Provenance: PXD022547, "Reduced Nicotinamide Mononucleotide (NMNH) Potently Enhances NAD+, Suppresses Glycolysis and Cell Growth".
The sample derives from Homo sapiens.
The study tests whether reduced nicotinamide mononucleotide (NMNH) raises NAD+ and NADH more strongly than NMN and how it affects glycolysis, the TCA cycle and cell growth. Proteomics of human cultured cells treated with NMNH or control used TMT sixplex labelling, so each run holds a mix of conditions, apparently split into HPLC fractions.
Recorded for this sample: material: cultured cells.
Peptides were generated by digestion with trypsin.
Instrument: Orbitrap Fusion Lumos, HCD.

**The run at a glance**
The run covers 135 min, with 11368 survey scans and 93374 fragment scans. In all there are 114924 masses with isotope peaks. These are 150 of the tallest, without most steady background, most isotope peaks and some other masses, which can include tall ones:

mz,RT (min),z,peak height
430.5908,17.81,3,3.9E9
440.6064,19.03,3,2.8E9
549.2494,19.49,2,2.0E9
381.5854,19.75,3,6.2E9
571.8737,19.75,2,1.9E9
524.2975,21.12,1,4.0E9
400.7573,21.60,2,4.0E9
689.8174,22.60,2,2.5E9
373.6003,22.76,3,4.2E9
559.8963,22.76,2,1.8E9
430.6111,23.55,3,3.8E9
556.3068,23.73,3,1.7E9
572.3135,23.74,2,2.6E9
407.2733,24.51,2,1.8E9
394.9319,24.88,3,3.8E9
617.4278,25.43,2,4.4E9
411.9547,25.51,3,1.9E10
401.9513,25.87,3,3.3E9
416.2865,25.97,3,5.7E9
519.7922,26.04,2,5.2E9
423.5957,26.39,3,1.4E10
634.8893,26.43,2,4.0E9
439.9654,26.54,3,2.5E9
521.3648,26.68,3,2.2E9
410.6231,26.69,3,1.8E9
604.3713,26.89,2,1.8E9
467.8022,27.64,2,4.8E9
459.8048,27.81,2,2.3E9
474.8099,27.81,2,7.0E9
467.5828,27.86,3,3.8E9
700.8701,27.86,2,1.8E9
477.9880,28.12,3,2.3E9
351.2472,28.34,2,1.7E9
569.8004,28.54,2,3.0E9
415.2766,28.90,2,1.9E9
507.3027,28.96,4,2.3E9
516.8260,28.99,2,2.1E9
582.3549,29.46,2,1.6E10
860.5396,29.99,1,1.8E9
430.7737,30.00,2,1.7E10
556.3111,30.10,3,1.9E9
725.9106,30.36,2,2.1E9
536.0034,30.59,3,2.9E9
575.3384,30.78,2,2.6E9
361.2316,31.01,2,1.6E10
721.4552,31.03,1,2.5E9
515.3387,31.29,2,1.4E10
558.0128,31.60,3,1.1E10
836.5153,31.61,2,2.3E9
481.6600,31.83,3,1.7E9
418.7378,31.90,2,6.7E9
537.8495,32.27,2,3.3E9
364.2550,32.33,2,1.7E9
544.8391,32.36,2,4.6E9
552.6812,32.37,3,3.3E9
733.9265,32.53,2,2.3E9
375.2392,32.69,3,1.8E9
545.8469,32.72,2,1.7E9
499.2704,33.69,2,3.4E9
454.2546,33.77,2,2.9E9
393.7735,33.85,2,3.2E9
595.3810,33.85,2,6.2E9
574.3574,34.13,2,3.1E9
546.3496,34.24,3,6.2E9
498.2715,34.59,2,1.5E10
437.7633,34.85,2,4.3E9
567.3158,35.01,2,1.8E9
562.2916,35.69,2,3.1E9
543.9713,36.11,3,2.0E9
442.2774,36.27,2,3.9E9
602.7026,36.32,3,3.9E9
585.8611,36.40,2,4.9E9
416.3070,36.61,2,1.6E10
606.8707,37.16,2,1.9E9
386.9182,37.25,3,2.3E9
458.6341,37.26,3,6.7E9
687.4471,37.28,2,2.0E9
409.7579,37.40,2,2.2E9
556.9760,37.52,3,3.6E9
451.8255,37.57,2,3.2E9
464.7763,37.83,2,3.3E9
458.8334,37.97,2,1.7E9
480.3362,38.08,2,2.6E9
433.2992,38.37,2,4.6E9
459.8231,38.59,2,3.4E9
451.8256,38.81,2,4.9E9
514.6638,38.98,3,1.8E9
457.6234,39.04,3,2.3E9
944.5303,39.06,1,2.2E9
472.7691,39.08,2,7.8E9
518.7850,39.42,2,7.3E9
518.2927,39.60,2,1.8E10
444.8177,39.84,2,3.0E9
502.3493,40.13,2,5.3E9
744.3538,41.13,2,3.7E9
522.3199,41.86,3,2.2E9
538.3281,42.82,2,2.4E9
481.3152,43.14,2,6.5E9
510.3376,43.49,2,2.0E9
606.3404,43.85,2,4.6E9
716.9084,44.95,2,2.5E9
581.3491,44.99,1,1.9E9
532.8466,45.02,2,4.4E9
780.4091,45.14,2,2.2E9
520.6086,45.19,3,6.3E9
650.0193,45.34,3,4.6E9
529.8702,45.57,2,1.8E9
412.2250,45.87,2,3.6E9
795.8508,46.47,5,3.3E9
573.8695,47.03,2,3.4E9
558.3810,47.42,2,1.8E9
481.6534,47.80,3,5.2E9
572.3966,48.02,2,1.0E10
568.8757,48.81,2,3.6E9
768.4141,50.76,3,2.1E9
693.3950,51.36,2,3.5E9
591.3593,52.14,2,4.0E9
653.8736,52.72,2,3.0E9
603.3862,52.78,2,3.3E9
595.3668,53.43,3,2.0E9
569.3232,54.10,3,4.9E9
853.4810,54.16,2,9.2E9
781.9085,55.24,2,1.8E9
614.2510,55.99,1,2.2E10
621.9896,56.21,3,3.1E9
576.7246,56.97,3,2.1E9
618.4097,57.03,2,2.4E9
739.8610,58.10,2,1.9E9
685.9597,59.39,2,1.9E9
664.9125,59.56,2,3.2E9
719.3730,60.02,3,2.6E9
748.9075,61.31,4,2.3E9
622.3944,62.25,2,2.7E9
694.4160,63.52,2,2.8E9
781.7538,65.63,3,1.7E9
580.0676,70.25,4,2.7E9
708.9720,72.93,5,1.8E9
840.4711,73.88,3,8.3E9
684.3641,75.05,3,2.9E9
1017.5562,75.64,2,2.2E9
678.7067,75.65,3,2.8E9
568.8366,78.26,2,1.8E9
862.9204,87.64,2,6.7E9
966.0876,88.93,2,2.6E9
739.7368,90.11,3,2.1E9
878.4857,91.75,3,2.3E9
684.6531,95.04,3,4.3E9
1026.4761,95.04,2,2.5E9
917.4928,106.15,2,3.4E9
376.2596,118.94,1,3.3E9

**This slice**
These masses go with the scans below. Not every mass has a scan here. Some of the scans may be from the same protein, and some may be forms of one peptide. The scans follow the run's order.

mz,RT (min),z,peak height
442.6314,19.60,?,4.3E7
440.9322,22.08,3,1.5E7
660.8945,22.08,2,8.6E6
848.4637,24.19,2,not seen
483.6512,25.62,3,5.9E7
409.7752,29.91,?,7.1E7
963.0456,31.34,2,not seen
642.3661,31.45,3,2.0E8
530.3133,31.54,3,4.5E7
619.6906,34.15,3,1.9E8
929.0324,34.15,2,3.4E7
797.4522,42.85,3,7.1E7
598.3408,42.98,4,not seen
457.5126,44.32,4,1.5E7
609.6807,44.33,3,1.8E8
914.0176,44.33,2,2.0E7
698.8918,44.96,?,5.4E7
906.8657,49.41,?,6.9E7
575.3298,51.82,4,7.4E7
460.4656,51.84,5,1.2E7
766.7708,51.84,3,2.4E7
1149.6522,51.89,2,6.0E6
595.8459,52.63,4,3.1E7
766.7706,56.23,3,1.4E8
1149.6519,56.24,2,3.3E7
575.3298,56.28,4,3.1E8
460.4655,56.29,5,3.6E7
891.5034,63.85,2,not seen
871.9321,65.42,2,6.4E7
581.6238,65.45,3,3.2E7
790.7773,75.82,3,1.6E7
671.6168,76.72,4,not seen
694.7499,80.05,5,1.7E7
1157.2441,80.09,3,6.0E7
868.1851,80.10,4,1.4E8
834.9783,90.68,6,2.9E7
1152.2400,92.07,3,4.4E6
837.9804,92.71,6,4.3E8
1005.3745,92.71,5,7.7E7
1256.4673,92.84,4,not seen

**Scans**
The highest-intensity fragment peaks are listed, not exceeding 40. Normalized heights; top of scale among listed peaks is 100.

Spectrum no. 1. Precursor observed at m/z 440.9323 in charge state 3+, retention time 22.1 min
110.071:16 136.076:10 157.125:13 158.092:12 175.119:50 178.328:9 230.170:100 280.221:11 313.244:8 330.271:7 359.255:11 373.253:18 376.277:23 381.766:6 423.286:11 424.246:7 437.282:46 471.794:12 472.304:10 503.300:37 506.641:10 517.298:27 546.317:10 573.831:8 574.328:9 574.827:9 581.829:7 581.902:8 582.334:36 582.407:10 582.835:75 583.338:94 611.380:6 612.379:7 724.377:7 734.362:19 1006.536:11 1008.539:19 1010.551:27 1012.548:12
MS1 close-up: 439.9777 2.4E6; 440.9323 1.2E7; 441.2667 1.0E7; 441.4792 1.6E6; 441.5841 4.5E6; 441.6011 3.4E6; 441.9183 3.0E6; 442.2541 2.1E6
Labelled peaks: 158.092 is y1-17 | 175.119 is y1 | 230.170 is cleaved tag | 373.253 is b3(2+) | 437.282 is b4(2+) | 517.298 is b5(2+) | 734.362 is y6
Peptide matches:
#1 [TMT6plex]-K[TMT6plex]SAQC[Carbamidomethyl]LR 99%
Source protein: Antileukoproteinase (SLPI, P03973)

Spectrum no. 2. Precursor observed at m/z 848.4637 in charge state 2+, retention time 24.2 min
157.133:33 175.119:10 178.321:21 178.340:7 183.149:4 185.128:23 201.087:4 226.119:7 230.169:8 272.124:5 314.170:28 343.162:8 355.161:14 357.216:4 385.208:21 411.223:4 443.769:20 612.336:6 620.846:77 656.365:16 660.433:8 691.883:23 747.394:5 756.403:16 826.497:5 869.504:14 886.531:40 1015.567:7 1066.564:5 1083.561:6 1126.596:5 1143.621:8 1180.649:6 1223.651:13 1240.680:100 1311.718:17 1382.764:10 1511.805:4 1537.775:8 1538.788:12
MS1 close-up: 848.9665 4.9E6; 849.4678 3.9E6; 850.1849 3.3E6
Labelled peaks: 157.133 is a2 | 175.119 is y1 | 185.128 is b2 | 201.087 is EA internal | 226.119 is PQ internal | 230.169 is cleaved tag | 272.124 is EAA internal | 314.170 is b3 | 355.161 is PQE internal | 385.208 is b4 | 612.336 is y8-17(2+) | 620.846 is y8(2+) | 656.365 is y9(2+) | 660.433 is y3 | 691.883 is y10(2+) | 747.394 is y11-18(2+) | 756.403 is y11(2+) | 869.504 is y5-17 | 886.531 is y5 | 1015.567 is y6 | 1126.596 is y7-17 | 1143.621 is y7 | 1223.651 is y8-17 | 1240.680 is y8 | 1311.718 is y9 | 1382.764 is y10 | 1511.805 is y11
Peptide matches:
#1 AIEAAPQEPEQK[TMT6plex]R 99%
Source protein: FLYWCH family member 2 (FLYWCH2, Q96CP2)

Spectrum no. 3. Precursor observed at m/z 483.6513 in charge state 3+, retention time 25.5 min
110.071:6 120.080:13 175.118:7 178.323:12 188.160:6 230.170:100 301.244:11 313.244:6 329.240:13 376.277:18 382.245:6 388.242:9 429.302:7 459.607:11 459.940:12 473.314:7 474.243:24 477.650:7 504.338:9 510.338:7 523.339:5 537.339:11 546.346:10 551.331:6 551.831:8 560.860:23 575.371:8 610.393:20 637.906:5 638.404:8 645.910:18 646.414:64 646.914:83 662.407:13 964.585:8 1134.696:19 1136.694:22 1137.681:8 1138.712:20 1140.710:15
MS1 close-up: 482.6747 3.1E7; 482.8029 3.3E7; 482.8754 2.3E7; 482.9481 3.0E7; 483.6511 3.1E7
Labelled peaks: 230.170 is cleaved tag | 301.244 is a1 | 329.240 is b1 | 376.277 is y1 | 473.314 is b5(2+) | 477.650 is precursor-18(3+) | 504.338 is y2 | 510.338 is y5(2+) | 537.339 is b6(2+) | 560.860 is y6(2+) | 575.371 is y3 | 662.407 is y4
Peptide matches:
#1 [TMT6plex]-VTK[TMT6plex]SAQK[TMT6plex] 99%
Source protein: Elongation factor 1-alpha 1 (EEF1A1, P68104) (or a close relative)

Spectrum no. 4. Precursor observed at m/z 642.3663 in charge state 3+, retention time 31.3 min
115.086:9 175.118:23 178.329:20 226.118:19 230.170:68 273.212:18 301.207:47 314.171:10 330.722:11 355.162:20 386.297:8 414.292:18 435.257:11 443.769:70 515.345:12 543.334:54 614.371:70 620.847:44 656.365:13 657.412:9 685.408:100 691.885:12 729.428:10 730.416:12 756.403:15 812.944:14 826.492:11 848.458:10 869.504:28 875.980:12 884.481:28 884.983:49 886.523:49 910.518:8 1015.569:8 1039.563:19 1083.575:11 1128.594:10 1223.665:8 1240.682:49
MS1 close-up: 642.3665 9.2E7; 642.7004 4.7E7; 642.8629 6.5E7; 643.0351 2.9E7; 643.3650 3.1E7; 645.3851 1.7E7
Compared with scan 2, the neutral mass is about 229.16 Da heavier. Shared peaks include scan 2's y1, y5, y6, y8, y8(2+), y9(2+), y10(2+) and y11(2+). Shifted by that mass: scan 2's b2 to 414.292, b3 to 543.334, b4 to 614.371.
Labelled peaks: 175.118 is y1 | 226.118 is PQ internal | 230.170 is cleaved tag | 273.212 is a1 | 301.207 is b1 | 314.171 is IEA internal | 330.722 is y3(2+) | 355.162 is PQE internal | 386.297 is a2 | 414.292 is b2 | 435.257 is y5-17(2+) | 443.769 is y5(2+) | 543.334 is b3 | 614.371 is b4 | 620.847 is y8(2+) | 656.365 is y9(2+) | 657.412 is a5 | 685.408 is b5 | 691.885 is y10(2+) | 756.403 is y11(2+) | 812.944 is y12(2+) | 869.504 is y5-17 | 886.523 is y5 | 910.518 is b7 | 1015.569 is y6 | 1039.563 is b8 | 1223.665 is y8-17 | 1240.682 is y8
Peptide matches:
#1 [TMT6plex]-AIEAAPQEPEQK[TMT6plex]R 99%
Source protein: FLYWCH family member 2 (FLYWCH2, Q96CP2)

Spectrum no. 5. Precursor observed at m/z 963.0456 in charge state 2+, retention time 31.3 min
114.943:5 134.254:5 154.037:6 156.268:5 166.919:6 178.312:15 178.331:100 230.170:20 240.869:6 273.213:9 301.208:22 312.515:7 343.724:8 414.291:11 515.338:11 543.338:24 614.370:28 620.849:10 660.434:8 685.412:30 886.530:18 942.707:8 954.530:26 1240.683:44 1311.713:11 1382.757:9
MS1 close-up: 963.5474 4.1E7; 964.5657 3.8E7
Same neutral mass as scan 4, at another charge and at about the same time. The peaks in common include scan 4's b1, b2, b3, b4, b5, y5, y8 and y8(2+).
Labelled peaks: 230.170 is cleaved tag | 273.213 is a1 | 301.208 is b1 | 414.291 is b2 | 515.338 is a3 | 543.338 is b3 | 614.370 is b4 | 620.849 is y8(2+) | 660.434 is y3 | 685.412 is b5 | 886.530 is y5 | 954.530 is precursor-17(2+) | 1240.683 is y8 | 1311.713 is y9 | 1382.757 is y10
Peptide matches:
#1 [TMT6plex]-AIEAAPQEPEQK[TMT6plex]R 99%
Source protein: FLYWCH family member 2 (FLYWCH2, Q96CP2)

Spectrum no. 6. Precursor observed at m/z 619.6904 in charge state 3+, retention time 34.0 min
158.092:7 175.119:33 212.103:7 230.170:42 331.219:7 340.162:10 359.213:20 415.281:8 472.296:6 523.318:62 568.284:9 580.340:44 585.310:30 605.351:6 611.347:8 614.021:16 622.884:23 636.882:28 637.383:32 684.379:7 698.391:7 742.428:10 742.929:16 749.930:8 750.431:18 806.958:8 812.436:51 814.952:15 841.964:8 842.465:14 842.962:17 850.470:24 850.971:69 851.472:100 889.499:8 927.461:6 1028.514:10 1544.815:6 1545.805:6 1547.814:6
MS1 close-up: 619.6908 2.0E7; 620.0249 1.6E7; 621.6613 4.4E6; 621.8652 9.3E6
Labelled peaks: 158.092 is y1-17 | 175.119 is y1 | 212.103 is PN internal | 230.170 is cleaved tag | 331.219 is a1 | 340.162 is PNQ internal | 359.213 is b1 | 415.281 is b3(2+) | 472.296 is b2 | 523.318 is b5(2+) | 568.284 is y5-17 | 580.340 is b6(2+) | 585.310 is y5 | 614.021 is precursor-17(3+) | 636.882 is b7(2+) | 637.383 is b7(2+) isotope | 684.379 is y10-18(2+) | 698.391 is y6 | 742.428 is b9(2+) | 742.929 is b9(2+) isotope | 749.930 is y11(2+) | 812.436 is y7 | 927.461 is y8 | 1028.514 is y9
Peptide matches:
#1 [TMT6plex]-ELK[TMT6plex]TDNLPNQAR 99%
Source protein: Polypyrimidine tract-binding protein 3 (PTBP3, O95758)

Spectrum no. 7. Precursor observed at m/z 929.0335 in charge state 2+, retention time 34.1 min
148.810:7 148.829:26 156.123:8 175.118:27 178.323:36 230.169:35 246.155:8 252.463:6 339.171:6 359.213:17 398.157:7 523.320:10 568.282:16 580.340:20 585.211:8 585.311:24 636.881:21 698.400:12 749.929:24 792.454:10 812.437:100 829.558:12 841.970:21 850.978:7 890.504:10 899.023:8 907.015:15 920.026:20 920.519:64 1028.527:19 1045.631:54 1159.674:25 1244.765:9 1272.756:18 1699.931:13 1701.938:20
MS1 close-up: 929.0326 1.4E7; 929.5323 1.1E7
Same neutral mass as scan 6, at another charge and at about the same time. Shared peaks include scan 6's b1, b6(2+), b7(2+), y1, y5, y6, y7 and y11(2+).
Labelled peaks: 175.118 is y1 | 230.169 is cleaved tag | 246.155 is y2 | 359.213 is b1 | 568.282 is y5-17 | 580.340 is b6(2+) | 585.311 is y5 | 636.881 is b7(2+) | 698.400 is y6 | 749.929 is y11(2+) | 812.437 is y7 | 829.558 is b3 | 841.970 is b11(2+) | 920.026 is precursor-18(2+) | 920.519 is precursor-17(2+) | 1045.631 is b5 | 1159.674 is b6 | 1244.765 is a7 | 1272.756 is b7
Peptide matches:
#1 [TMT6plex]-ELK[TMT6plex]TDNLPNQAR 99%
Source protein: Polypyrimidine tract-binding protein 3 (PTBP3, O95758)

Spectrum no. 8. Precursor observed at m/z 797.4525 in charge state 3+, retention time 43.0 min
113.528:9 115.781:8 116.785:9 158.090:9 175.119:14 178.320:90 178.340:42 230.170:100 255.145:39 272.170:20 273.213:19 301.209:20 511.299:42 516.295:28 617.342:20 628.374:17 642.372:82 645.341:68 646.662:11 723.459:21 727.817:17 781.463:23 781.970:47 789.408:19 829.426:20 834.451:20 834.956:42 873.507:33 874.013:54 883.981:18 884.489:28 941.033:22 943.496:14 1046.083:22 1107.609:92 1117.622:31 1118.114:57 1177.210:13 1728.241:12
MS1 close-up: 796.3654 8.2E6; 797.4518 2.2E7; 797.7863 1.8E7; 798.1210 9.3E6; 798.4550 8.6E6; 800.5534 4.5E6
Labelled peaks: 158.090 is y1-17 | 175.119 is y1 | 230.170 is cleaved tag | 255.145 is y2-17 | 272.170 is y2 | 273.213 is a1 | 301.209 is b1 | 511.299 is y5 | 516.295 is b3 | 617.342 is a4 | 642.372 is b8(2+) | 645.341 is b4 | 723.459 is y7 | 781.463 is y13(2+) | 829.426 is b6 | 834.451 is b12(2+) | 873.507 is y15(2+) | 874.013 is y15(2+) isotope | 883.981 is b13(2+) | 884.489 is b13(2+) isotope | 1107.609 is y11
Peptide matches:
#1 [TMT6plex]-ASQEPSPK[TMT6plex]PGTEVIPAAPR 99%
Source protein: FLYWCH family member 2 (FLYWCH2, Q96CP2)

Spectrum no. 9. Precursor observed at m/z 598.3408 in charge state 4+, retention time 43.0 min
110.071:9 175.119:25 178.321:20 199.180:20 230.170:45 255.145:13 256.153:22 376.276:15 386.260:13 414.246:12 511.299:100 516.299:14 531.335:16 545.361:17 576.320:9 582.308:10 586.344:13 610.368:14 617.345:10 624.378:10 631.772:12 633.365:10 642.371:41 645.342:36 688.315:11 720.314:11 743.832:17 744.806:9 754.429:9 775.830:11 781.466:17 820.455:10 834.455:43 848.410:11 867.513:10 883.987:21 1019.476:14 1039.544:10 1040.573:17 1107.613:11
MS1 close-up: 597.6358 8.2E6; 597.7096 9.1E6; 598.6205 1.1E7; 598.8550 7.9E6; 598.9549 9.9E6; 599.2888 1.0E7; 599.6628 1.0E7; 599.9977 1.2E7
The same neutral mass as scan 8, at another charge and at about the same time. Recurring here: scan 8's b4, b8(2+), b12(2+), b13(2+), y1, y5, y11 and y13(2+).
Labelled peaks: 175.119 is y1 | 230.170 is cleaved tag | 255.145 is y2-17 | 256.153 is y5(2+) | 414.246 is y4 | 511.299 is y5 | 516.299 is b3 | 617.345 is a4 | 624.378 is y6 | 633.365 is b8-18(2+) | 642.371 is b8(2+) | 645.342 is b4 | 781.466 is y13(2+) | 834.455 is b12(2+) | 883.987 is b13(2+) | 1107.613 is y11
Peptide matches:
#1 [TMT6plex]-ASQEPSPK[TMT6plex]PGTEVIPAAPR 99%
Source protein: FLYWCH family member 2 (FLYWCH2, Q96CP2)
Further peaks fit a co-eluting peptide: [TMT6plex]-NLEPALPGR, 2+, precursor 598.35. Ions: 586.344 is b3 | 610.368 is y6 | 754.429 is b5 | 867.513 is b6

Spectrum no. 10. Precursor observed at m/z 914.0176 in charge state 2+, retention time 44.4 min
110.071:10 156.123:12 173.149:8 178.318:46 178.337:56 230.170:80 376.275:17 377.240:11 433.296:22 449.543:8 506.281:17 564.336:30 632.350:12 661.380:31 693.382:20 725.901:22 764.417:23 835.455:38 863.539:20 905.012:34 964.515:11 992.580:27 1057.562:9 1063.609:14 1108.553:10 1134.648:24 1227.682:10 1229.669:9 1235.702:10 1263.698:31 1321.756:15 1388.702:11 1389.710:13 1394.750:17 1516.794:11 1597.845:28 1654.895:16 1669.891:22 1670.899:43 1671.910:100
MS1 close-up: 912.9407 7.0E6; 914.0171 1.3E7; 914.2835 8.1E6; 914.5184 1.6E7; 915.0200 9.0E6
Labelled peaks: 230.170 is cleaved tag | 376.275 is y1 | 377.240 is b1 | 433.296 is y2 | 506.281 is b2 | 564.336 is y3 | 632.350 is b7(2+) | 661.380 is y8(2+) | 693.382 is y4 | 725.901 is y9(2+) | 764.417 is y5 | 835.455 is y6 | 863.539 is b3 | 905.012 is precursor-18(2+) | 992.580 is b4 | 1063.609 is b5 | 1134.648 is b6 | 1235.702 is a7 | 1263.698 is b7 | 1321.756 is y8 | 1394.750 is b8
Peptide matches:
#1 [TMT6plex]-FEK[TMT6plex]EAAEMGK[TMT6plex] 99%
Source protein: Elongation factor 1-alpha 1 (EEF1A1, P68104) (or a close relative)

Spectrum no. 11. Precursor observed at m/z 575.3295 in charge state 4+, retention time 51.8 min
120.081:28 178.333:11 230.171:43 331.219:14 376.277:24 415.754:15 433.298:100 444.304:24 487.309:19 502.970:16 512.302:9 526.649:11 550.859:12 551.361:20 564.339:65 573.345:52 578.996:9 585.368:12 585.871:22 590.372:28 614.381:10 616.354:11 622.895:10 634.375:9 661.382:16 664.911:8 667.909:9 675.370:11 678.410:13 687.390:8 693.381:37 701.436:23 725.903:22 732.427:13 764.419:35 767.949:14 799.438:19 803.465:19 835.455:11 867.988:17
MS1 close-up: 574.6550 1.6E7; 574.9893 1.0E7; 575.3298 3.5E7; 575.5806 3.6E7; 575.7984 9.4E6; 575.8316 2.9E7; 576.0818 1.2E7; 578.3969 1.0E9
Relative to scan 10, this peptide measures about 471.27 Da heavier. The peaks in common include scan 10's y1, y2, y3, y4, y5, y6, y8(2+) and y9(2+). Moved by the same mass, divided by the ion's charge: that scan's b7(2+) to 867.988 (b11(2+) here).
Labelled peaks: 120.081 is F immonium | 230.171 is cleaved tag | 376.277 is y1 | 415.754 is b5-18(2+) | 433.298 is y2 | 487.309 is EK[TMT6plex] internal | 512.302 is b9(3+) | 564.339 is y3 | 578.996 is b11(3+) | 616.354 is EK[TMT6plex]E internal | 634.375 is EK[TMT6plex]F internal | 661.382 is y8(2+) | 667.909 is b7(2+) | 675.370 is y4-18 | 687.390 is EK[TMT6plex]EA internal | 693.381 is y4 | 701.436 is b4 | 725.903 is y9(2+) | 732.427 is b8(2+) | 764.419 is y5 | 767.949 is b9(2+) | 799.438 is y10(2+) | 803.465 is b10(2+) | 835.455 is y6 | 867.988 is b11(2+)
Peptide matches:
#1 TIEK[TMT6plex]FEK[TMT6plex]EAAEMGK[TMT6plex] 99%
Source protein: Elongation factor 1-alpha 1 (EEF1A1, P68104) (or a close relative)

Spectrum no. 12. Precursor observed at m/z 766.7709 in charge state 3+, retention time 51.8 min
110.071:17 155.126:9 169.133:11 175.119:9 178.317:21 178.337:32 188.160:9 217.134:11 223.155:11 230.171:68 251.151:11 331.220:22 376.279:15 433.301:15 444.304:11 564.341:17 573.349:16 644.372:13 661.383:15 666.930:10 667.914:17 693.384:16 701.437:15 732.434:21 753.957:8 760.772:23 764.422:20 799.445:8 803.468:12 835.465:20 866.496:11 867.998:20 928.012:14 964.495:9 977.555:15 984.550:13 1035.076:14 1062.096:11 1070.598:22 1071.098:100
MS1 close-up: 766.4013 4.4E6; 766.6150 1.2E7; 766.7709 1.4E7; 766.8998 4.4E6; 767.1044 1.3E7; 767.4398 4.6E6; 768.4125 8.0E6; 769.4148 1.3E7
Same neutral mass as scan 11, at another charge and at about the same time. The peaks in common include that scan's y1, y2, y3, y4, y5, y6, y8(2+) and y10(2+).
Labelled peaks: 230.171 is cleaved tag | 376.279 is y1 | 433.301 is y2 | 564.341 is y3 | 661.383 is y8(2+) | 667.914 is b7(2+) | 693.384 is y4 | 701.437 is b4 | 732.434 is b8(2+) | 760.772 is precursor-18(3+) | 764.422 is y5 | 799.445 is y10(2+) | 803.468 is b10(2+) | 835.465 is y6 | 867.998 is b11(2+) | 964.495 is y7 | 977.555 is b6
Peptide matches:
#1 TIEK[TMT6plex]FEK[TMT6plex]EAAEMGK[TMT6plex] 99%
Source protein: Elongation factor 1-alpha 1 (EEF1A1, P68104) (or a close relative)

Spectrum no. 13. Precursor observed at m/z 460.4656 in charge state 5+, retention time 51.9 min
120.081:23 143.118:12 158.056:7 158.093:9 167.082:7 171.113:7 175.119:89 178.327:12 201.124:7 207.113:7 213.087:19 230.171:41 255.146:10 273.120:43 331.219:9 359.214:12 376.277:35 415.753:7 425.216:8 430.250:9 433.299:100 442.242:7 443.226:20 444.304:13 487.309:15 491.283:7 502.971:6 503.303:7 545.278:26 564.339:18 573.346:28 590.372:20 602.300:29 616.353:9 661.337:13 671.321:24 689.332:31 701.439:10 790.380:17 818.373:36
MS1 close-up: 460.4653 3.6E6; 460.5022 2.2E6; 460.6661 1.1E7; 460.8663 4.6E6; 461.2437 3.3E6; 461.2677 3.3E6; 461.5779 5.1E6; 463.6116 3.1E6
The same neutral mass as scan 12, in a different charge state and at about the same time. The peaks in common include scan 12's b4, y1, y2 and y3.
Labelled peaks: 120.081 is F immonium | 230.171 is cleaved tag | 376.277 is y1 | 415.753 is b5-18(2+) | 433.299 is y2 | 564.339 is y3 | 616.353 is EK[TMT6plex]E internal | 701.439 is b4
Peptide matches:
#1 TIEK[TMT6plex]FEK[TMT6plex]EAAEMGK[TMT6plex] 75%
Source protein: Elongation factor 1-alpha 1 (EEF1A1, P68104) (or a close relative), if the peptide is right

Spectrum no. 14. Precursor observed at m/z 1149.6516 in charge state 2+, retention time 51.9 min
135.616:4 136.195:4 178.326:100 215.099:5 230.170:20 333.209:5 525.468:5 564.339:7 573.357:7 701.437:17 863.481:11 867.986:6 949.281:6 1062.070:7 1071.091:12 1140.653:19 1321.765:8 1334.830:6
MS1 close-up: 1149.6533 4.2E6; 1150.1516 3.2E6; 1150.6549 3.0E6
The same neutral mass as scan 11, at another charge and at about the same time. The peaks in common include scan 11's b4, b11(2+) and y3.
Labelled peaks: 230.170 is cleaved tag | 564.339 is y3 | 701.437 is b4 | 867.986 is b11(2+) | 1140.653 is precursor-18(2+) | 1321.765 is y8 | 1334.830 is b7
Peptide matches:
#1 TIEK[TMT6plex]FEK[TMT6plex]EAAEMGK[TMT6plex] 75%
Source protein: Elongation factor 1-alpha 1 (EEF1A1, P68104) (or a close relative), if the peptide is right

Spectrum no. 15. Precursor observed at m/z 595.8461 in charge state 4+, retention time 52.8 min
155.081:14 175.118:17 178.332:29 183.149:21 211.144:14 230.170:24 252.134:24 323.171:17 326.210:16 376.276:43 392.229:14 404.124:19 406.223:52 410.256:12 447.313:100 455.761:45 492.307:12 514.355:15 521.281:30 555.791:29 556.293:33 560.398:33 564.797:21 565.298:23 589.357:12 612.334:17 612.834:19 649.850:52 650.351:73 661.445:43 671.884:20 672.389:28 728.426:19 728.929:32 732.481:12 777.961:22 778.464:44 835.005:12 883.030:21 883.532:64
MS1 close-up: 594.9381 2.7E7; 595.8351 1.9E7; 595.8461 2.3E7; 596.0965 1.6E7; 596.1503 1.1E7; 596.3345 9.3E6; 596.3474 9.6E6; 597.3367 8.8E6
Labelled peaks: 155.081 is PG internal | 230.170 is cleaved tag | 252.134 is PGP internal | 323.171 is PGPA internal | 326.210 is b4(2+) | 376.276 is y1 | 406.223 is b5(2+) | 447.313 is y2 | 455.761 is b6(2+) | 492.307 is y8(2+) | 514.355 is b3 | 521.281 is b7(2+) | 555.791 is b8-18(2+) | 556.293 is b8-18(2+) isotope | 560.398 is y3 | 564.797 is b8(2+) | 565.298 is b8(2+) isotope | 612.334 is b9-18(2+) | 612.834 is b9-18(2+) isotope | 649.850 is b10(2+) | 650.351 is b10(2+) isotope | 661.445 is y4 | 732.481 is y5
Peptide matches:
#1 [TMT6plex]-KGVHC[Carbamidomethyl]VMSLGVPGPATLAK[TMT6plex] 70%
#2 K[TMT6plex]GVHC[Carbamidomethyl]VMSLGVPGPATLAK[TMT6plex] 30%
Source protein: FLYWCH family member 2 (FLYWCH2, Q96CP2)

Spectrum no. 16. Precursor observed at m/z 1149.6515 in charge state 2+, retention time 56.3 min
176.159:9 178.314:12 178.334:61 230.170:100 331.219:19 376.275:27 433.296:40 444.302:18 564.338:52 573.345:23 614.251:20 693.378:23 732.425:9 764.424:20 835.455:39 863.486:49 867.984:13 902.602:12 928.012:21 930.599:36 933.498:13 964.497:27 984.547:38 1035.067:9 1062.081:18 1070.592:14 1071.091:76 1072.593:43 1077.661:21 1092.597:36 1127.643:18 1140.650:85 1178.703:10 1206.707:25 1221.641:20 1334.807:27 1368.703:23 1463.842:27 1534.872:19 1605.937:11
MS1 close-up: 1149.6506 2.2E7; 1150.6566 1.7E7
The same neutral mass as scan 11, in a different charge state, but 5 min later. Recurring here: that scan's b8(2+), b11(2+), y1, y2, y3, y4, y5 and y6.
Labelled peaks: 230.170 is cleaved tag | 376.275 is y1 | 433.296 is y2 | 564.338 is y3 | 693.378 is y4 | 732.425 is b8(2+) | 764.424 is y5 | 835.455 is y6 | 867.984 is b11(2+) | 933.498 is b12(2+) | 964.497 is y7 | 1140.650 is precursor-18(2+) | 1334.807 is b7 | 1463.842 is b8 | 1534.872 is b9 | 1605.937 is b10
Peptide matches:
#1 TIEK[TMT6plex]FEK[TMT6plex]EAAEMGK[TMT6plex] 99%
Source protein: Elongation factor 1-alpha 1 (EEF1A1, P68104) (or a close relative)

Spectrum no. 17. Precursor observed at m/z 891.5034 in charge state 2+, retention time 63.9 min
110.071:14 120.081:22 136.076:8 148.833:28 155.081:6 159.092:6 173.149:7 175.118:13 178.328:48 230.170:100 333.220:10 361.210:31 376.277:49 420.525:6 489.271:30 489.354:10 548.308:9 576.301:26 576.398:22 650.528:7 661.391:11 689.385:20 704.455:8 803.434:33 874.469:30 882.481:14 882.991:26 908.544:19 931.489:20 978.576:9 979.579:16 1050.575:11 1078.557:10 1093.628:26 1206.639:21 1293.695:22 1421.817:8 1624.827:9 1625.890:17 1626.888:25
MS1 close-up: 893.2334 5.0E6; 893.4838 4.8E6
Labelled peaks: 120.081 is F immonium | 230.170 is cleaved tag | 333.220 is a1 | 361.210 is b1 | 376.277 is y1 | 489.271 is b2 | 489.354 is y2 | 548.308 is a3 | 576.301 is b3 | 576.398 is y3 | 661.391 is a4 | 689.385 is b4 | 704.455 is y4 | 803.434 is b5 | 874.469 is b6 | 882.481 is precursor-18(2+) | 882.991 is precursor-17(2+) | 908.544 is y6 | 931.489 is b7 | 979.579 is y7 | 1078.557 is b8 | 1093.628 is y8 | 1421.817 is y11
Peptide matches:
#1 [TMT6plex]-MQSINAGFQSLK[TMT6plex] 99%
Source protein: Transcription factor AP-4 (TFAP4, Q01664)

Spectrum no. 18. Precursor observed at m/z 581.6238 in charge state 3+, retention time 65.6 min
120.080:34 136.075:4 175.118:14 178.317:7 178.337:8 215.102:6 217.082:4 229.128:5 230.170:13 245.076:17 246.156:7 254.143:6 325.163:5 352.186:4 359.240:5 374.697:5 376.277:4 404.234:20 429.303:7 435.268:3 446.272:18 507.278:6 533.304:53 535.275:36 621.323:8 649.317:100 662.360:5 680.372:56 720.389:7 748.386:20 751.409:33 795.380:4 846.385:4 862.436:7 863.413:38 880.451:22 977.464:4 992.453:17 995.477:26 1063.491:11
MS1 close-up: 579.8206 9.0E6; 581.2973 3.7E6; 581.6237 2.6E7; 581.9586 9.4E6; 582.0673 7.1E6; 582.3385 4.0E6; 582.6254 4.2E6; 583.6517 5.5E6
Labelled peaks: 120.080 is F immonium | 175.118 is y1 | 215.102 is VD internal | 217.082 is DE-28 internal | 229.128 is y2-17 | 230.170 is cleaved tag | 245.076 is DE internal | 246.156 is y2 | 359.240 is y3 | 404.234 is b2 | 446.272 is y4 | 507.278 is a3 | 533.304 is y5 | 535.275 is b3 | 621.323 is a4 | 649.317 is b4 | 662.360 is y6-18 | 680.372 is y6 | 720.389 is a5 | 748.386 is b5 | 751.409 is y7 | 846.385 is b6-17 | 862.436 is y8-18 | 863.413 is b6 | 880.451 is y8 | 977.464 is y9-18 | 992.453 is b7 | 995.477 is y9 | 1063.491 is b8
Peptide matches:
#1 [TMT6plex]-SSMNVDEAFSSLAR 99%
Source protein: Ras-related protein Rab-13 (RAB13, P51153)

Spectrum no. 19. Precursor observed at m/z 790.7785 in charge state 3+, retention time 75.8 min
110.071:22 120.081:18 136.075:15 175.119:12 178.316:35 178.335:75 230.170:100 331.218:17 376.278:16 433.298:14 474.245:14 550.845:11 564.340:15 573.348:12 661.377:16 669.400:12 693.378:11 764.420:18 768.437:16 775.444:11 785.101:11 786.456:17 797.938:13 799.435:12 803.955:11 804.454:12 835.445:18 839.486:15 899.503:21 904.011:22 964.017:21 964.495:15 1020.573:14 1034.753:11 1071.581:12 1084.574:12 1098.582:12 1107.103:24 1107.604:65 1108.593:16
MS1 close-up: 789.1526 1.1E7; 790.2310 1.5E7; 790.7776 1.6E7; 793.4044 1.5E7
Against scan 12, this peptide measures about 72.02 Da heavier. Recurring here: scan 12's y1, y2, y3, y4, y5, y7, y8(2+) and y10(2+). Moved by the same mass, divided by the ion's charge: scan 12's b8(2+) to 768.437, b10(2+) to 839.486, b11(2+) to 904.011.
Labelled peaks: 120.081 is F immonium | 230.170 is cleaved tag | 331.218 is b1 | 376.278 is y1 | 433.298 is y2 | 474.245 is y7-17(2+) | 564.340 is y3 | 573.348 is b3 | 661.377 is y8(2+) | 693.378 is y4 | 764.420 is y5 | 768.437 is b8(2+) | 785.101 is precursor-17(3+) | 799.435 is y10(2+) | 803.955 is b9(2+) | 804.454 is b9(2+) isotope | 835.445 is y6 | 839.486 is b10(2+) | 899.503 is y11(2+) | 904.011 is b11(2+) | 964.017 is y12(2+) | 964.495 is y7 | 1020.573 is y13(2+)
Peptide matches:
#1 [TMT6plex]-TIEK[Lactyl]FEK[TMT6plex]EAAEMGK[TMT6plex] 75%
Source protein: Elongation factor 1-alpha 1 (EEF1A1, P68104) (or a close relative), if the peptide is right

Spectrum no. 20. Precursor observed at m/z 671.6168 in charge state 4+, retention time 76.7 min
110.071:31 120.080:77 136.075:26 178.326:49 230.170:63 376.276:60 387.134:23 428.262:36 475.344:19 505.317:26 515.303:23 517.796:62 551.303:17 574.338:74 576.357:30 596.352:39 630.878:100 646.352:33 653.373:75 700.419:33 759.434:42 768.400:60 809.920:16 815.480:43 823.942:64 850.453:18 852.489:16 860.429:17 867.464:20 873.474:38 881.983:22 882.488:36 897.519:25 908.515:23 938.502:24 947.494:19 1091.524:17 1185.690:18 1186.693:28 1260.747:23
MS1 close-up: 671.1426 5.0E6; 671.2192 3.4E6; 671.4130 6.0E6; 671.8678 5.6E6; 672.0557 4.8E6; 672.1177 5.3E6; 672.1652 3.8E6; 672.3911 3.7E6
Labelled peaks: 110.071 is H immonium | 230.170 is cleaved tag | 387.134 is PC[Carbamidomethyl]E internal | 428.262 is y4 | 515.303 is b3 | 517.796 is b8(2+) | 574.338 is b9(2+) | 596.352 is y6 | 630.878 is b10(2+) | 653.373 is y7 | 768.400 is y8 | 823.942 is b13(2+) | 867.464 is y9 | 873.474 is b14(2+) | 897.519 is b7 | 938.502 is y10 | 1260.747 is b10
Peptide matches:
#1 [TMT6plex]-DAVPATLHLLPC[Carbamidomethyl]EVAVDGPAPVGR 99%
Source protein: Ribonuclease H2 subunit C (RNASEH2C, Q8TDP1)

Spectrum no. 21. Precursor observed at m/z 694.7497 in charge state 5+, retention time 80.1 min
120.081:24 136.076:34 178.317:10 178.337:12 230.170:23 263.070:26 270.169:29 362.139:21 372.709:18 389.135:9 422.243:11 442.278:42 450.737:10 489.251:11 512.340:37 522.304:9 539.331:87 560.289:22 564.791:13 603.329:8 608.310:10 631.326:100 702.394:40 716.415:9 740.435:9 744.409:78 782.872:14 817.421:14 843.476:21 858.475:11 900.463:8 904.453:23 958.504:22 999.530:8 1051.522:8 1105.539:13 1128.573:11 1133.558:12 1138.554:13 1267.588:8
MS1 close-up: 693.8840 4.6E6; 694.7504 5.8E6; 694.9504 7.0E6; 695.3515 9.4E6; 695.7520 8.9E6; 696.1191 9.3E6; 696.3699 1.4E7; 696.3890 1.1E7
Labelled peaks: 120.081 is F immonium | 136.076 is Y immonium | 230.170 is cleaved tag | 263.070 is DM[Oxidation] internal | 270.169 is y5(2+) | 362.139 is VDM[Oxidation] internal | 389.135 is PMC[Carbamidomethyl] internal | 442.278 is y4 | 489.251 is b3 | 512.340 is PGK[TMT6plex] internal | 522.304 is y5-17 | 539.331 is y5 | 560.289 is b4 | 603.329 is a5 | 631.326 is b5 | 702.394 is y6 | 716.415 is a6 | 740.435 is PGK[TMT6plex]PM internal | 744.409 is b6 | 817.421 is y7 | 843.476 is b7 | 858.475 is b13(2+) | 900.463 is PGK[TMT6plex]PMC[Carbamidomethyl] internal | 904.453 is y8 | 958.504 is b8 | 1051.522 is y9 | 1105.539 is b9 | 1133.558 is y18(2+) | 1138.554 is y10 | 1267.588 is y11
Peptide matches:
#1 [TMT6plex]-SGDAAIVDM[Oxidation]VPGK[TMT6plex]PMC[Carbamidomethyl]VESFSDYPPLGR 99%
Source protein: Elongation factor 1-alpha 1 (EEF1A1, P68104) (or a close relative)

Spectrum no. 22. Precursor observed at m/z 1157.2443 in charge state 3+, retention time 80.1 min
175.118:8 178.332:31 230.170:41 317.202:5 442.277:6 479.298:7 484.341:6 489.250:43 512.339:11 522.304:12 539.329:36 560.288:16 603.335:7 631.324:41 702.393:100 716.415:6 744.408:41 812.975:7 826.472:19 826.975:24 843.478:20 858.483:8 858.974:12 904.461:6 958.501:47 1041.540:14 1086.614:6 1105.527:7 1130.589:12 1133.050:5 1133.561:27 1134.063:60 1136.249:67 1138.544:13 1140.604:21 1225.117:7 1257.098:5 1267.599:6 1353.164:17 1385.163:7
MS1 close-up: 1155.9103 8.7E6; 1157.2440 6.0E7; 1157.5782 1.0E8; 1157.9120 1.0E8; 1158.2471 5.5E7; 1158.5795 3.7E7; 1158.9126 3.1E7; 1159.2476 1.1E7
Same neutral mass as scan 21, in a different charge state and at about the same time. Shared peaks include that scan's b9, y4, y5, y6, y8, y10, y11 and y18(2+).
Labelled peaks: 175.118 is y1 | 230.170 is cleaved tag | 317.202 is b1 | 442.277 is y4 | 489.250 is b3 | 512.339 is PGK[TMT6plex] internal | 522.304 is y5-17 | 539.329 is y5 | 560.288 is b4 | 631.324 is b5 | 702.393 is y6 | 716.415 is a6 | 744.408 is b6 | 843.478 is b7 | 904.461 is y8 | 958.501 is b8 | 1041.540 is b9-64 | 1105.527 is b9 | 1133.561 is y18(2+) | 1134.063 is y18(2+) isotope | 1138.544 is y10 | 1140.604 is b10-64 | 1267.599 is y11
Peptide matches:
#1 [TMT6plex]-SGDAAIVDM[Oxidation]VPGK[TMT6plex]PMC[Carbamidomethyl]VESFSDYPPLGR 99%
Source protein: Elongation factor 1-alpha 1 (EEF1A1, P68104) (or a close relative)

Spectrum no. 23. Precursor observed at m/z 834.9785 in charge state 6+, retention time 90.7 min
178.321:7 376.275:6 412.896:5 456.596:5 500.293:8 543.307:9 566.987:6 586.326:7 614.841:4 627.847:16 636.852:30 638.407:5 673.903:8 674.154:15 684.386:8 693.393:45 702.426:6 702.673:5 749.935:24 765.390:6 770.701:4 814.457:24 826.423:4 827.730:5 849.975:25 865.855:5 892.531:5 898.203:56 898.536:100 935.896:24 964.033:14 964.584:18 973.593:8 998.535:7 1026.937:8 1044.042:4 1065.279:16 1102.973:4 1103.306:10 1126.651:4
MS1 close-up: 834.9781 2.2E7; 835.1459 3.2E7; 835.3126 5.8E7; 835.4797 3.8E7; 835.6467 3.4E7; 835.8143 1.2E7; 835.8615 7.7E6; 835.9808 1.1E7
Labelled peaks: 376.275 is y1 | 586.326 is b8(2+) | 627.847 is b9-18(2+) | 636.852 is b9(2+) | 638.407 is y3 | 684.386 is b10-18(2+) | 693.393 is b10(2+) | 749.935 is b11(2+) | 814.457 is b12(2+) | 849.975 is b13(2+) | 865.855 is y18(3+) | 898.203 is y19(3+) | 898.536 is y19(3+) isotope | 935.896 is y20(3+) | 964.033 is b15(2+) | 973.593 is y21(3+) | 1026.937 is y22(3+) | 1044.042 is b16(2+) | 1065.279 is y23(3+) | 1102.973 is y24(3+) | 1103.306 is y24(3+) isotope | 1126.651 is y25(3+)
Peptide matches:
#1 [TMT6plex]-K[TMT6plex]D[Dehydrated]GNASGTTLLEALDC[Carbamidomethyl]ILPPTRPTDK[TMT6plex]PLRLPLQDVYK[TMT6plex] 15%
#2 [TMT6plex]-K[TMT6plex]DGNASGT[Dehydrated]TLLEALDC[Carbamidomethyl]ILPPTRPTDK[TMT6plex]PLRLPLQDVYK[TMT6plex] 10%
#3 [TMT6plex]-K[TMT6plex]DGNAS[Dehydrated]GTTLLEALDC[Carbamidomethyl]ILPPTRPTDK[TMT6plex]PLRLPLQDVYK[TMT6plex] 10%
Source protein: Elongation factor 1-alpha 1 (EEF1A1, P68104) (or a close relative), if the peptide is right

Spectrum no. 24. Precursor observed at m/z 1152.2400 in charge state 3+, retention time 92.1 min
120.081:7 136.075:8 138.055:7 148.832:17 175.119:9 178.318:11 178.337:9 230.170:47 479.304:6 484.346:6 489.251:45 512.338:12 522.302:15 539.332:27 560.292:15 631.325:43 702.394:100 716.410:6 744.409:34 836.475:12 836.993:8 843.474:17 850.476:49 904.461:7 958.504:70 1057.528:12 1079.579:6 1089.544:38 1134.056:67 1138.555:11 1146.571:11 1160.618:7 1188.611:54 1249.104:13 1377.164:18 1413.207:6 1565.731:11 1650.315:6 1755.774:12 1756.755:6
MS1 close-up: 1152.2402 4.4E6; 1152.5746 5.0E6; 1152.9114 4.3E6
Labelled peaks: no ion series assigned
Peptide matches: none found

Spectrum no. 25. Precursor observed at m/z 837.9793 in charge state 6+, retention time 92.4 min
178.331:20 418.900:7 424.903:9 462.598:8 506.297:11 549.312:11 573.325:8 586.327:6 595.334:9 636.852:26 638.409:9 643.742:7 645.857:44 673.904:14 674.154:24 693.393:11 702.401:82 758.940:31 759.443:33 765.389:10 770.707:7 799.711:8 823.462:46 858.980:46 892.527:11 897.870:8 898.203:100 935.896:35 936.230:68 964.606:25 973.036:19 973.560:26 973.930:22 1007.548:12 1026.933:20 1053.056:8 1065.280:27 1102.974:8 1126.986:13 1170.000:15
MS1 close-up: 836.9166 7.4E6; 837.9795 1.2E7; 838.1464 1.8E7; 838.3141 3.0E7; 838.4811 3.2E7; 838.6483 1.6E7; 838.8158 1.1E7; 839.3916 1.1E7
Labelled peaks: 549.312 is PPTRP internal | 586.327 is b8-18(2+) | 595.334 is b8(2+) | 636.852 is b9-18(2+) | 638.409 is y3 | 645.857 is b9(2+) | 693.393 is b10-18(2+) | 702.401 is b10(2+) | 758.940 is b11(2+) | 759.443 is b11(2+) isotope | 823.462 is b12(2+) | 858.980 is b13(2+) | 898.203 is y19(3+) | 935.896 is y20(3+) | 936.230 is y20(3+) isotope | 964.606 is y12(2+) | 973.036 is b15(2+) | 1026.933 is y22(3+) | 1053.056 is b16(2+) | 1065.280 is y23(3+) | 1102.974 is y24(3+)
Peptide matches:
#1 [TMT6plex]-K[TMT6plex]DGNASGTTLLEALDC[Carbamidomethyl]ILPPTRPTDK[TMT6plex]PLRLPLQDVYK[TMT6plex] 90%
Source protein: Elongation factor 1-alpha 1 (EEF1A1, P68104) (or a close relative)

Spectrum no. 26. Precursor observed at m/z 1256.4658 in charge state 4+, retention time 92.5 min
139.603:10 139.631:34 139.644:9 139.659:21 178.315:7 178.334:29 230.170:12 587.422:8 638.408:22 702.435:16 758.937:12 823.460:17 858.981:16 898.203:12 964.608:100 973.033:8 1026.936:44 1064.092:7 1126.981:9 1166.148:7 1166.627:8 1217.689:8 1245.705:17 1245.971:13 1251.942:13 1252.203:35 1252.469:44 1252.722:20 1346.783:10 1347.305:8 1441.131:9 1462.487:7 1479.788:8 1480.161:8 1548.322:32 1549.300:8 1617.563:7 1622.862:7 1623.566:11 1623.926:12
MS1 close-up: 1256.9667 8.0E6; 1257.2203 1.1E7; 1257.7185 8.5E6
The same neutral mass as scan 25, at another charge and at about the same time. Recurring here: scan 25's b11(2+), b12(2+), b13(2+), b15(2+), y3, y12(2+), y19(3+) and y22(3+).
Labelled peaks: 230.170 is cleaved tag | 587.422 is b1 | 638.408 is y3 | 758.937 is b11(2+) | 823.460 is b12(2+) | 858.981 is b13(2+) | 898.203 is y19(3+) | 964.608 is y12(2+) | 973.033 is b15(2+) | 1026.936 is y22(3+) | 1166.148 is b18(2+) | 1252.203 is precursor-17(4+) | 1346.783 is y19(2+) | 1441.131 is y35(3+) | 1462.487 is b34(3+) | 1548.322 is b25(2+)
Peptide matches:
#1 [TMT6plex]-K[TMT6plex]DGNASGTTLLEALDC[Carbamidomethyl]ILPPTRPTDK[TMT6plex]PLRLPLQDVYK[TMT6plex] 90%
Source protein: Elongation factor 1-alpha 1 (EEF1A1, P68104) (or a close relative)

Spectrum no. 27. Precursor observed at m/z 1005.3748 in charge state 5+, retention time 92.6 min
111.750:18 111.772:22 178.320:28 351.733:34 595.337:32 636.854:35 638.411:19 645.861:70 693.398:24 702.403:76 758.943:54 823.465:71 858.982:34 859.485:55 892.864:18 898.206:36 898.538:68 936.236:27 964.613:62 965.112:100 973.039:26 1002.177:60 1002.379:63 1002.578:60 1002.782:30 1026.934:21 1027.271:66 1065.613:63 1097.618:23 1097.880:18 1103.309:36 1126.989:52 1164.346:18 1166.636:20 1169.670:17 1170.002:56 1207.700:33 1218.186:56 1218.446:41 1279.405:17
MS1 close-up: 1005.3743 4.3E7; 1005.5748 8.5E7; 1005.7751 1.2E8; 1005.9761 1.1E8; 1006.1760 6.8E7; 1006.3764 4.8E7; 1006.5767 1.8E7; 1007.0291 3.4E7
The same neutral mass as scan 26, at another charge and at about the same time. Shared peaks include scan 26's b11(2+), b12(2+), b13(2+), b15(2+), y3, y12(2+), y19(3+) and y22(3+).
Labelled peaks: 351.733 is b2(2+) | 595.337 is b8(2+) | 636.854 is b9-18(2+) | 638.411 is y3 | 645.861 is b9(2+) | 693.398 is b10-18(2+) | 702.403 is b10(2+) | 758.943 is b11(2+) | 823.465 is b12(2+) | 858.982 is b13(2+) | 859.485 is b13(2+) isotope | 898.206 is y19(3+) | 898.538 is y19(3+) isotope | 964.613 is y12(2+) | 965.112 is y12(2+) isotope | 973.039 is b15(2+) | 1026.934 is y22(3+) | 1027.271 is y22(3+) isotope | 1169.670 is y26(3+) | 1170.002 is y26(3+) isotope
Peptide matches:
#1 [TMT6plex]-K[TMT6plex]DGNASGTTLLEALDC[Carbamidomethyl]ILPPTRPTDK[TMT6plex]PLRLPLQDVYK[TMT6plex] 90%
Source protein: Elongation factor 1-alpha 1 (EEF1A1, P68104) (or a close relative)

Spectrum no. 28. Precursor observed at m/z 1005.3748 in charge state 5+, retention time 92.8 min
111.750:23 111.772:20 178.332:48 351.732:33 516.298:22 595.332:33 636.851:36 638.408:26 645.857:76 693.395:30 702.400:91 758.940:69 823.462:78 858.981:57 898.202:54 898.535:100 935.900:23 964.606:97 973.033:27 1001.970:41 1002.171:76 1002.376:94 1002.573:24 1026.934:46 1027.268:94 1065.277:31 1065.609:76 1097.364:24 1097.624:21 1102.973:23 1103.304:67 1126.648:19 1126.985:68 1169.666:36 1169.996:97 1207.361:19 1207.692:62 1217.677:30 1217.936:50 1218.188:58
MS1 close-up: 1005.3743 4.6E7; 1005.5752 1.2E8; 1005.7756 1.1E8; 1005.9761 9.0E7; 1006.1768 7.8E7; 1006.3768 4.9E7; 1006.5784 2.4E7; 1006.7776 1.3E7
The same precursor as scan 27 and at about the same time. The peaks in common include scan 27's b12(2+), b13(2+), b15(2+), y3, y12(2+), y19(3+), y22(3+) and y26(3+).
Labelled peaks: 351.732 is b2(2+) | 516.298 is b6(2+) | 595.332 is b8(2+) | 636.851 is b9-18(2+) | 638.408 is y3 | 645.857 is b9(2+) | 693.395 is b10-18(2+) | 702.400 is b10(2+) | 758.940 is b11(2+) | 823.462 is b12(2+) | 858.981 is b13(2+) | 898.202 is y19(3+) | 898.535 is y19(3+) isotope | 935.900 is y20(3+) | 964.606 is y12(2+) | 973.033 is b15(2+) | 1001.970 is precursor-17(5+) | 1002.171 is precursor-17(5+) isotope | 1002.376 is precursor-17(5+) 2nd isotope | 1002.573 is precursor-17(5+) 3rd isotope | 1026.934 is y22(3+) | 1027.268 is y22(3+) isotope | 1065.277 is y23(3+) | 1065.609 is y23(3+) isotope | 1102.973 is y24(3+) | 1103.304 is y24(3+) isotope | 1126.648 is y25(3+) | 1126.985 is y25(3+) isotope | 1169.666 is y26(3+) | 1169.996 is y26(3+) isotope | 1207.361 is y27(3+) | 1207.692 is y27(3+) isotope
Peptide matches:
#1 [TMT6plex]-K[TMT6plex]DGNASGTTLLEALDC[Carbamidomethyl]ILPPTRPTDK[TMT6plex]PLRLPLQDVYK[TMT6plex] 90%
Source protein: Elongation factor 1-alpha 1 (EEF1A1, P68104) (or a close relative)

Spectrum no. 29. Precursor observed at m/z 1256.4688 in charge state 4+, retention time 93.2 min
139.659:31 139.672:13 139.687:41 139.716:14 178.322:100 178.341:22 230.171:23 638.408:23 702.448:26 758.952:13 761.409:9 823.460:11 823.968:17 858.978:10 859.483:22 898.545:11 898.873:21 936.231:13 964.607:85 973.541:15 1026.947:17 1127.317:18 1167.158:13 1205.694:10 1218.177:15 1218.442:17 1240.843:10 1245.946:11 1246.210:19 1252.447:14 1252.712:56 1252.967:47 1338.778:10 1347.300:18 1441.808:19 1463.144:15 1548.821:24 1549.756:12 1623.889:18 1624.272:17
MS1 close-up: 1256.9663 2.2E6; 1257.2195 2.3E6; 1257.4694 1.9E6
Same neutral mass as scan 27, at another charge. Shared peaks include scan 27's b12(2+), b13(2+), y3, y12(2+) and y22(3+).
Labelled peaks: 230.171 is cleaved tag | 638.408 is y3 | 702.448 is b2 | 823.460 is b12(2+) | 823.968 is b12(2+) isotope | 858.978 is b13(2+) | 964.607 is y12(2+) | 1026.947 is y22(3+)
Peptide matches:
#1 [TMT6plex]-K[TMT6plex]DGNASGTTLLEALDC[Carbamidomethyl]ILPPTRPTDK[TMT6plex]PLRLPLQDVYK[TMT6plex] 60%
Source protein: Elongation factor 1-alpha 1 (EEF1A1, P68104) (or a close relative), if the peptide is right

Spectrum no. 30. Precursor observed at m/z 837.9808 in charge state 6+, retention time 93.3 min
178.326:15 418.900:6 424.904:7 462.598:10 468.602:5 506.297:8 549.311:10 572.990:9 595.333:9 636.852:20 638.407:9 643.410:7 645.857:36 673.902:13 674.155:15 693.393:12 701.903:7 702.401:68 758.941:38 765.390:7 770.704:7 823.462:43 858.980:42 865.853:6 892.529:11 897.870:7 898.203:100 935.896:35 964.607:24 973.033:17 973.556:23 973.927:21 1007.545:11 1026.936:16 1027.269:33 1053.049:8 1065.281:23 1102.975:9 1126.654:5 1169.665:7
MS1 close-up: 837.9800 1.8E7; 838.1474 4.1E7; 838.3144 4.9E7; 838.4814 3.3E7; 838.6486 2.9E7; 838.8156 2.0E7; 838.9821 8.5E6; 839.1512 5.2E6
Same neutral mass as scan 27, at another charge. The peaks in common include that scan's b12(2+), b13(2+), b15(2+), y3, y12(2+), y19(3+), y22(3+) and y26(3+).
Labelled peaks: 549.311 is PPTRP internal | 595.333 is b8(2+) | 636.852 is b9-18(2+) | 638.407 is y3 | 643.410 is y12(3+) | 645.857 is b9(2+) | 693.393 is b10-18(2+) | 702.401 is b10(2+) | 758.941 is b11(2+) | 823.462 is b12(2+) | 858.980 is b13(2+) | 865.853 is y18(3+) | 898.203 is y19(3+) | 935.896 is y20(3+) | 964.607 is y12(2+) | 973.033 is b15(2+) | 1026.936 is y22(3+) | 1027.269 is y22(3+) isotope | 1053.049 is b16(2+) | 1065.281 is y23(3+) | 1102.975 is y24(3+) | 1126.654 is y25(3+) | 1169.665 is y26(3+)
Peptide matches:
#1 [TMT6plex]-K[TMT6plex]DGNASGTTLLEALDC[Carbamidomethyl]ILPPTRPTDK[TMT6plex]PLRLPLQDVYK[TMT6plex] 90%
Source protein: Elongation factor 1-alpha 1 (EEF1A1, P68104) (or a close relative)

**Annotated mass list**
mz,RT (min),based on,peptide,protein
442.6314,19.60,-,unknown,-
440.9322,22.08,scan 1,[TMT6plex]-K[TMT6plex]SAQC[Carbamidomethyl]LR,SLPI
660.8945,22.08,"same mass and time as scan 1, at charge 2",[TMT6plex]-K[TMT6plex]SAQC[Carbamidomethyl]LR,SLPI
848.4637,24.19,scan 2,AIEAAPQEPEQK[TMT6plex]R,FLYWCH2
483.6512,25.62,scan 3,[TMT6plex]-VTK[TMT6plex]SAQK[TMT6plex],EEF1A1 (or a close relative)
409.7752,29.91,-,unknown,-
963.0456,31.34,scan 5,[TMT6plex]-AIEAAPQEPEQK[TMT6plex]R,FLYWCH2
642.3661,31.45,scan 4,[TMT6plex]-AIEAAPQEPEQK[TMT6plex]R,FLYWCH2
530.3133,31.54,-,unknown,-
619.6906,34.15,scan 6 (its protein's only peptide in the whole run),[TMT6plex]-ELK[TMT6plex]TDNLPNQAR,PTBP3 (rests on one peptide)
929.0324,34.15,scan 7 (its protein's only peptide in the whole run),[TMT6plex]-ELK[TMT6plex]TDNLPNQAR,PTBP3 (rests on one peptide)
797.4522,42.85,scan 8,[TMT6plex]-ASQEPSPK[TMT6plex]PGTEVIPAAPR,FLYWCH2
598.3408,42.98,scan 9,[TMT6plex]-ASQEPSPK[TMT6plex]PGTEVIPAAPR,FLYWCH2
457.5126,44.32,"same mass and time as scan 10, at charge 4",[TMT6plex]-FEK[TMT6plex]EAAEMGK[TMT6plex],EEF1A1 (or a close relative)
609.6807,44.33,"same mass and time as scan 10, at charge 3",[TMT6plex]-FEK[TMT6plex]EAAEMGK[TMT6plex],EEF1A1 (or a close relative)
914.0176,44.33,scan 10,[TMT6plex]-FEK[TMT6plex]EAAEMGK[TMT6plex],EEF1A1 (or a close relative)
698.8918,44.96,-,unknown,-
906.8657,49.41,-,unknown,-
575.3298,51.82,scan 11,TIEK[TMT6plex]FEK[TMT6plex]EAAEMGK[TMT6plex],EEF1A1 (or a close relative)
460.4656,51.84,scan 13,TIEK[TMT6plex]FEK[TMT6plex]EAAEMGK[TMT6plex] (uncertain),"EEF1A1 (or a close relative), if the peptide is right"
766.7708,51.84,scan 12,TIEK[TMT6plex]FEK[TMT6plex]EAAEMGK[TMT6plex],EEF1A1 (or a close relative)
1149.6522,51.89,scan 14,TIEK[TMT6plex]FEK[TMT6plex]EAAEMGK[TMT6plex] (uncertain),"EEF1A1 (or a close relative), if the peptide is right"
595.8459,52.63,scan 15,[TMT6plex]-KGVHC[Carbamidomethyl]VMSLGVPGPATLAK[TMT6plex] (site uncertain),FLYWCH2
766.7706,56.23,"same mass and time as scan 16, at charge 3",TIEK[TMT6plex]FEK[TMT6plex]EAAEMGK[TMT6plex],EEF1A1 (or a close relative)
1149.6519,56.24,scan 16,TIEK[TMT6plex]FEK[TMT6plex]EAAEMGK[TMT6plex],EEF1A1 (or a close relative)
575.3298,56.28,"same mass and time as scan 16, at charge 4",TIEK[TMT6plex]FEK[TMT6plex]EAAEMGK[TMT6plex],EEF1A1 (or a close relative)
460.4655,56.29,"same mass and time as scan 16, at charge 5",TIEK[TMT6plex]FEK[TMT6plex]EAAEMGK[TMT6plex],EEF1A1 (or a close relative)
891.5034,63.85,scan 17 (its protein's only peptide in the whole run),[TMT6plex]-MQSINAGFQSLK[TMT6plex],TFAP4 (rests on one peptide)
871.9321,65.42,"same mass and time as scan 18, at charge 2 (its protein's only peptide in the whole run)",[TMT6plex]-SSMNVDEAFSSLAR,RAB13 (rests on one peptide)
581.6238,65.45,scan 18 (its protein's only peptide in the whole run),[TMT6plex]-SSMNVDEAFSSLAR,RAB13 (rests on one peptide)
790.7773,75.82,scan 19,[TMT6plex]-TIEK[Lactyl]FEK[TMT6plex]EAAEMGK[TMT6plex] (uncertain),"EEF1A1 (or a close relative), if the peptide is right"
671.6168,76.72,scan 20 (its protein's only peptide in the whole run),[TMT6plex]-DAVPATLHLLPC[Carbamidomethyl]EVAVDGPAPVGR,RNASEH2C (rests on one peptide)
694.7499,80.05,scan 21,[TMT6plex]-SGDAAIVDM[Oxidation]VPGK[TMT6plex]PMC[Carbamidomethyl]VESFSDYPPLGR,EEF1A1 (or a close relative)
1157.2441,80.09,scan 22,[TMT6plex]-SGDAAIVDM[Oxidation]VPGK[TMT6plex]PMC[Carbamidomethyl]VESFSDYPPLGR,EEF1A1 (or a close relative)
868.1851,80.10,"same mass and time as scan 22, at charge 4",[TMT6plex]-SGDAAIVDM[Oxidation]VPGK[TMT6plex]PMC[Carbamidomethyl]VESFSDYPPLGR,EEF1A1 (or a close relative)
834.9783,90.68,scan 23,[TMT6plex]-K[TMT6plex]D[Dehydrated]GNASGTTLLEALDC[Carbamidomethyl]ILPPTRPTDK[TMT6plex]PLRLPLQDVYK[TMT6plex] (only a guess),"EEF1A1 (or a close relative), if the peptide is right"
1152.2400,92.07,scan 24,unknown,-
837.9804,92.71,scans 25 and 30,[TMT6plex]-K[TMT6plex]DGNASGTTLLEALDC[Carbamidomethyl]ILPPTRPTDK[TMT6plex]PLRLPLQDVYK[TMT6plex],EEF1A1 (or a close relative)
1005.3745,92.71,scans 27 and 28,[TMT6plex]-K[TMT6plex]DGNASGTTLLEALDC[Carbamidomethyl]ILPPTRPTDK[TMT6plex]PLRLPLQDVYK[TMT6plex],EEF1A1 (or a close relative)
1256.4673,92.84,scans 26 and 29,[TMT6plex]-K[TMT6plex]DGNASGTTLLEALDC[Carbamidomethyl]ILPPTRPTDK[TMT6plex]PLRLPLQDVYK[TMT6plex],EEF1A1 (or a close relative)

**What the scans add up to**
- Scans 2, 4, 5, 8, 9 and 15: 3 peptides of FLYWCH family member 2 (FLYWCH2, Q96CP2). These scans cover residues 16-34, 60-78 and 90-102 of its 140 residues.
- Scans 3, 10, 11, 12, 16, 21, 22, 25, 26, 27, 28 and 30: 5 peptides of Elongation factor 1-alpha 1 (EEF1A1, P68104). These scans cover residues 38-51, 219-255, 396-423 and 451-457 of its 462 residues. Each could also come from a close relative. Scans 13, 14, 19, 23 and 29 may belong here too.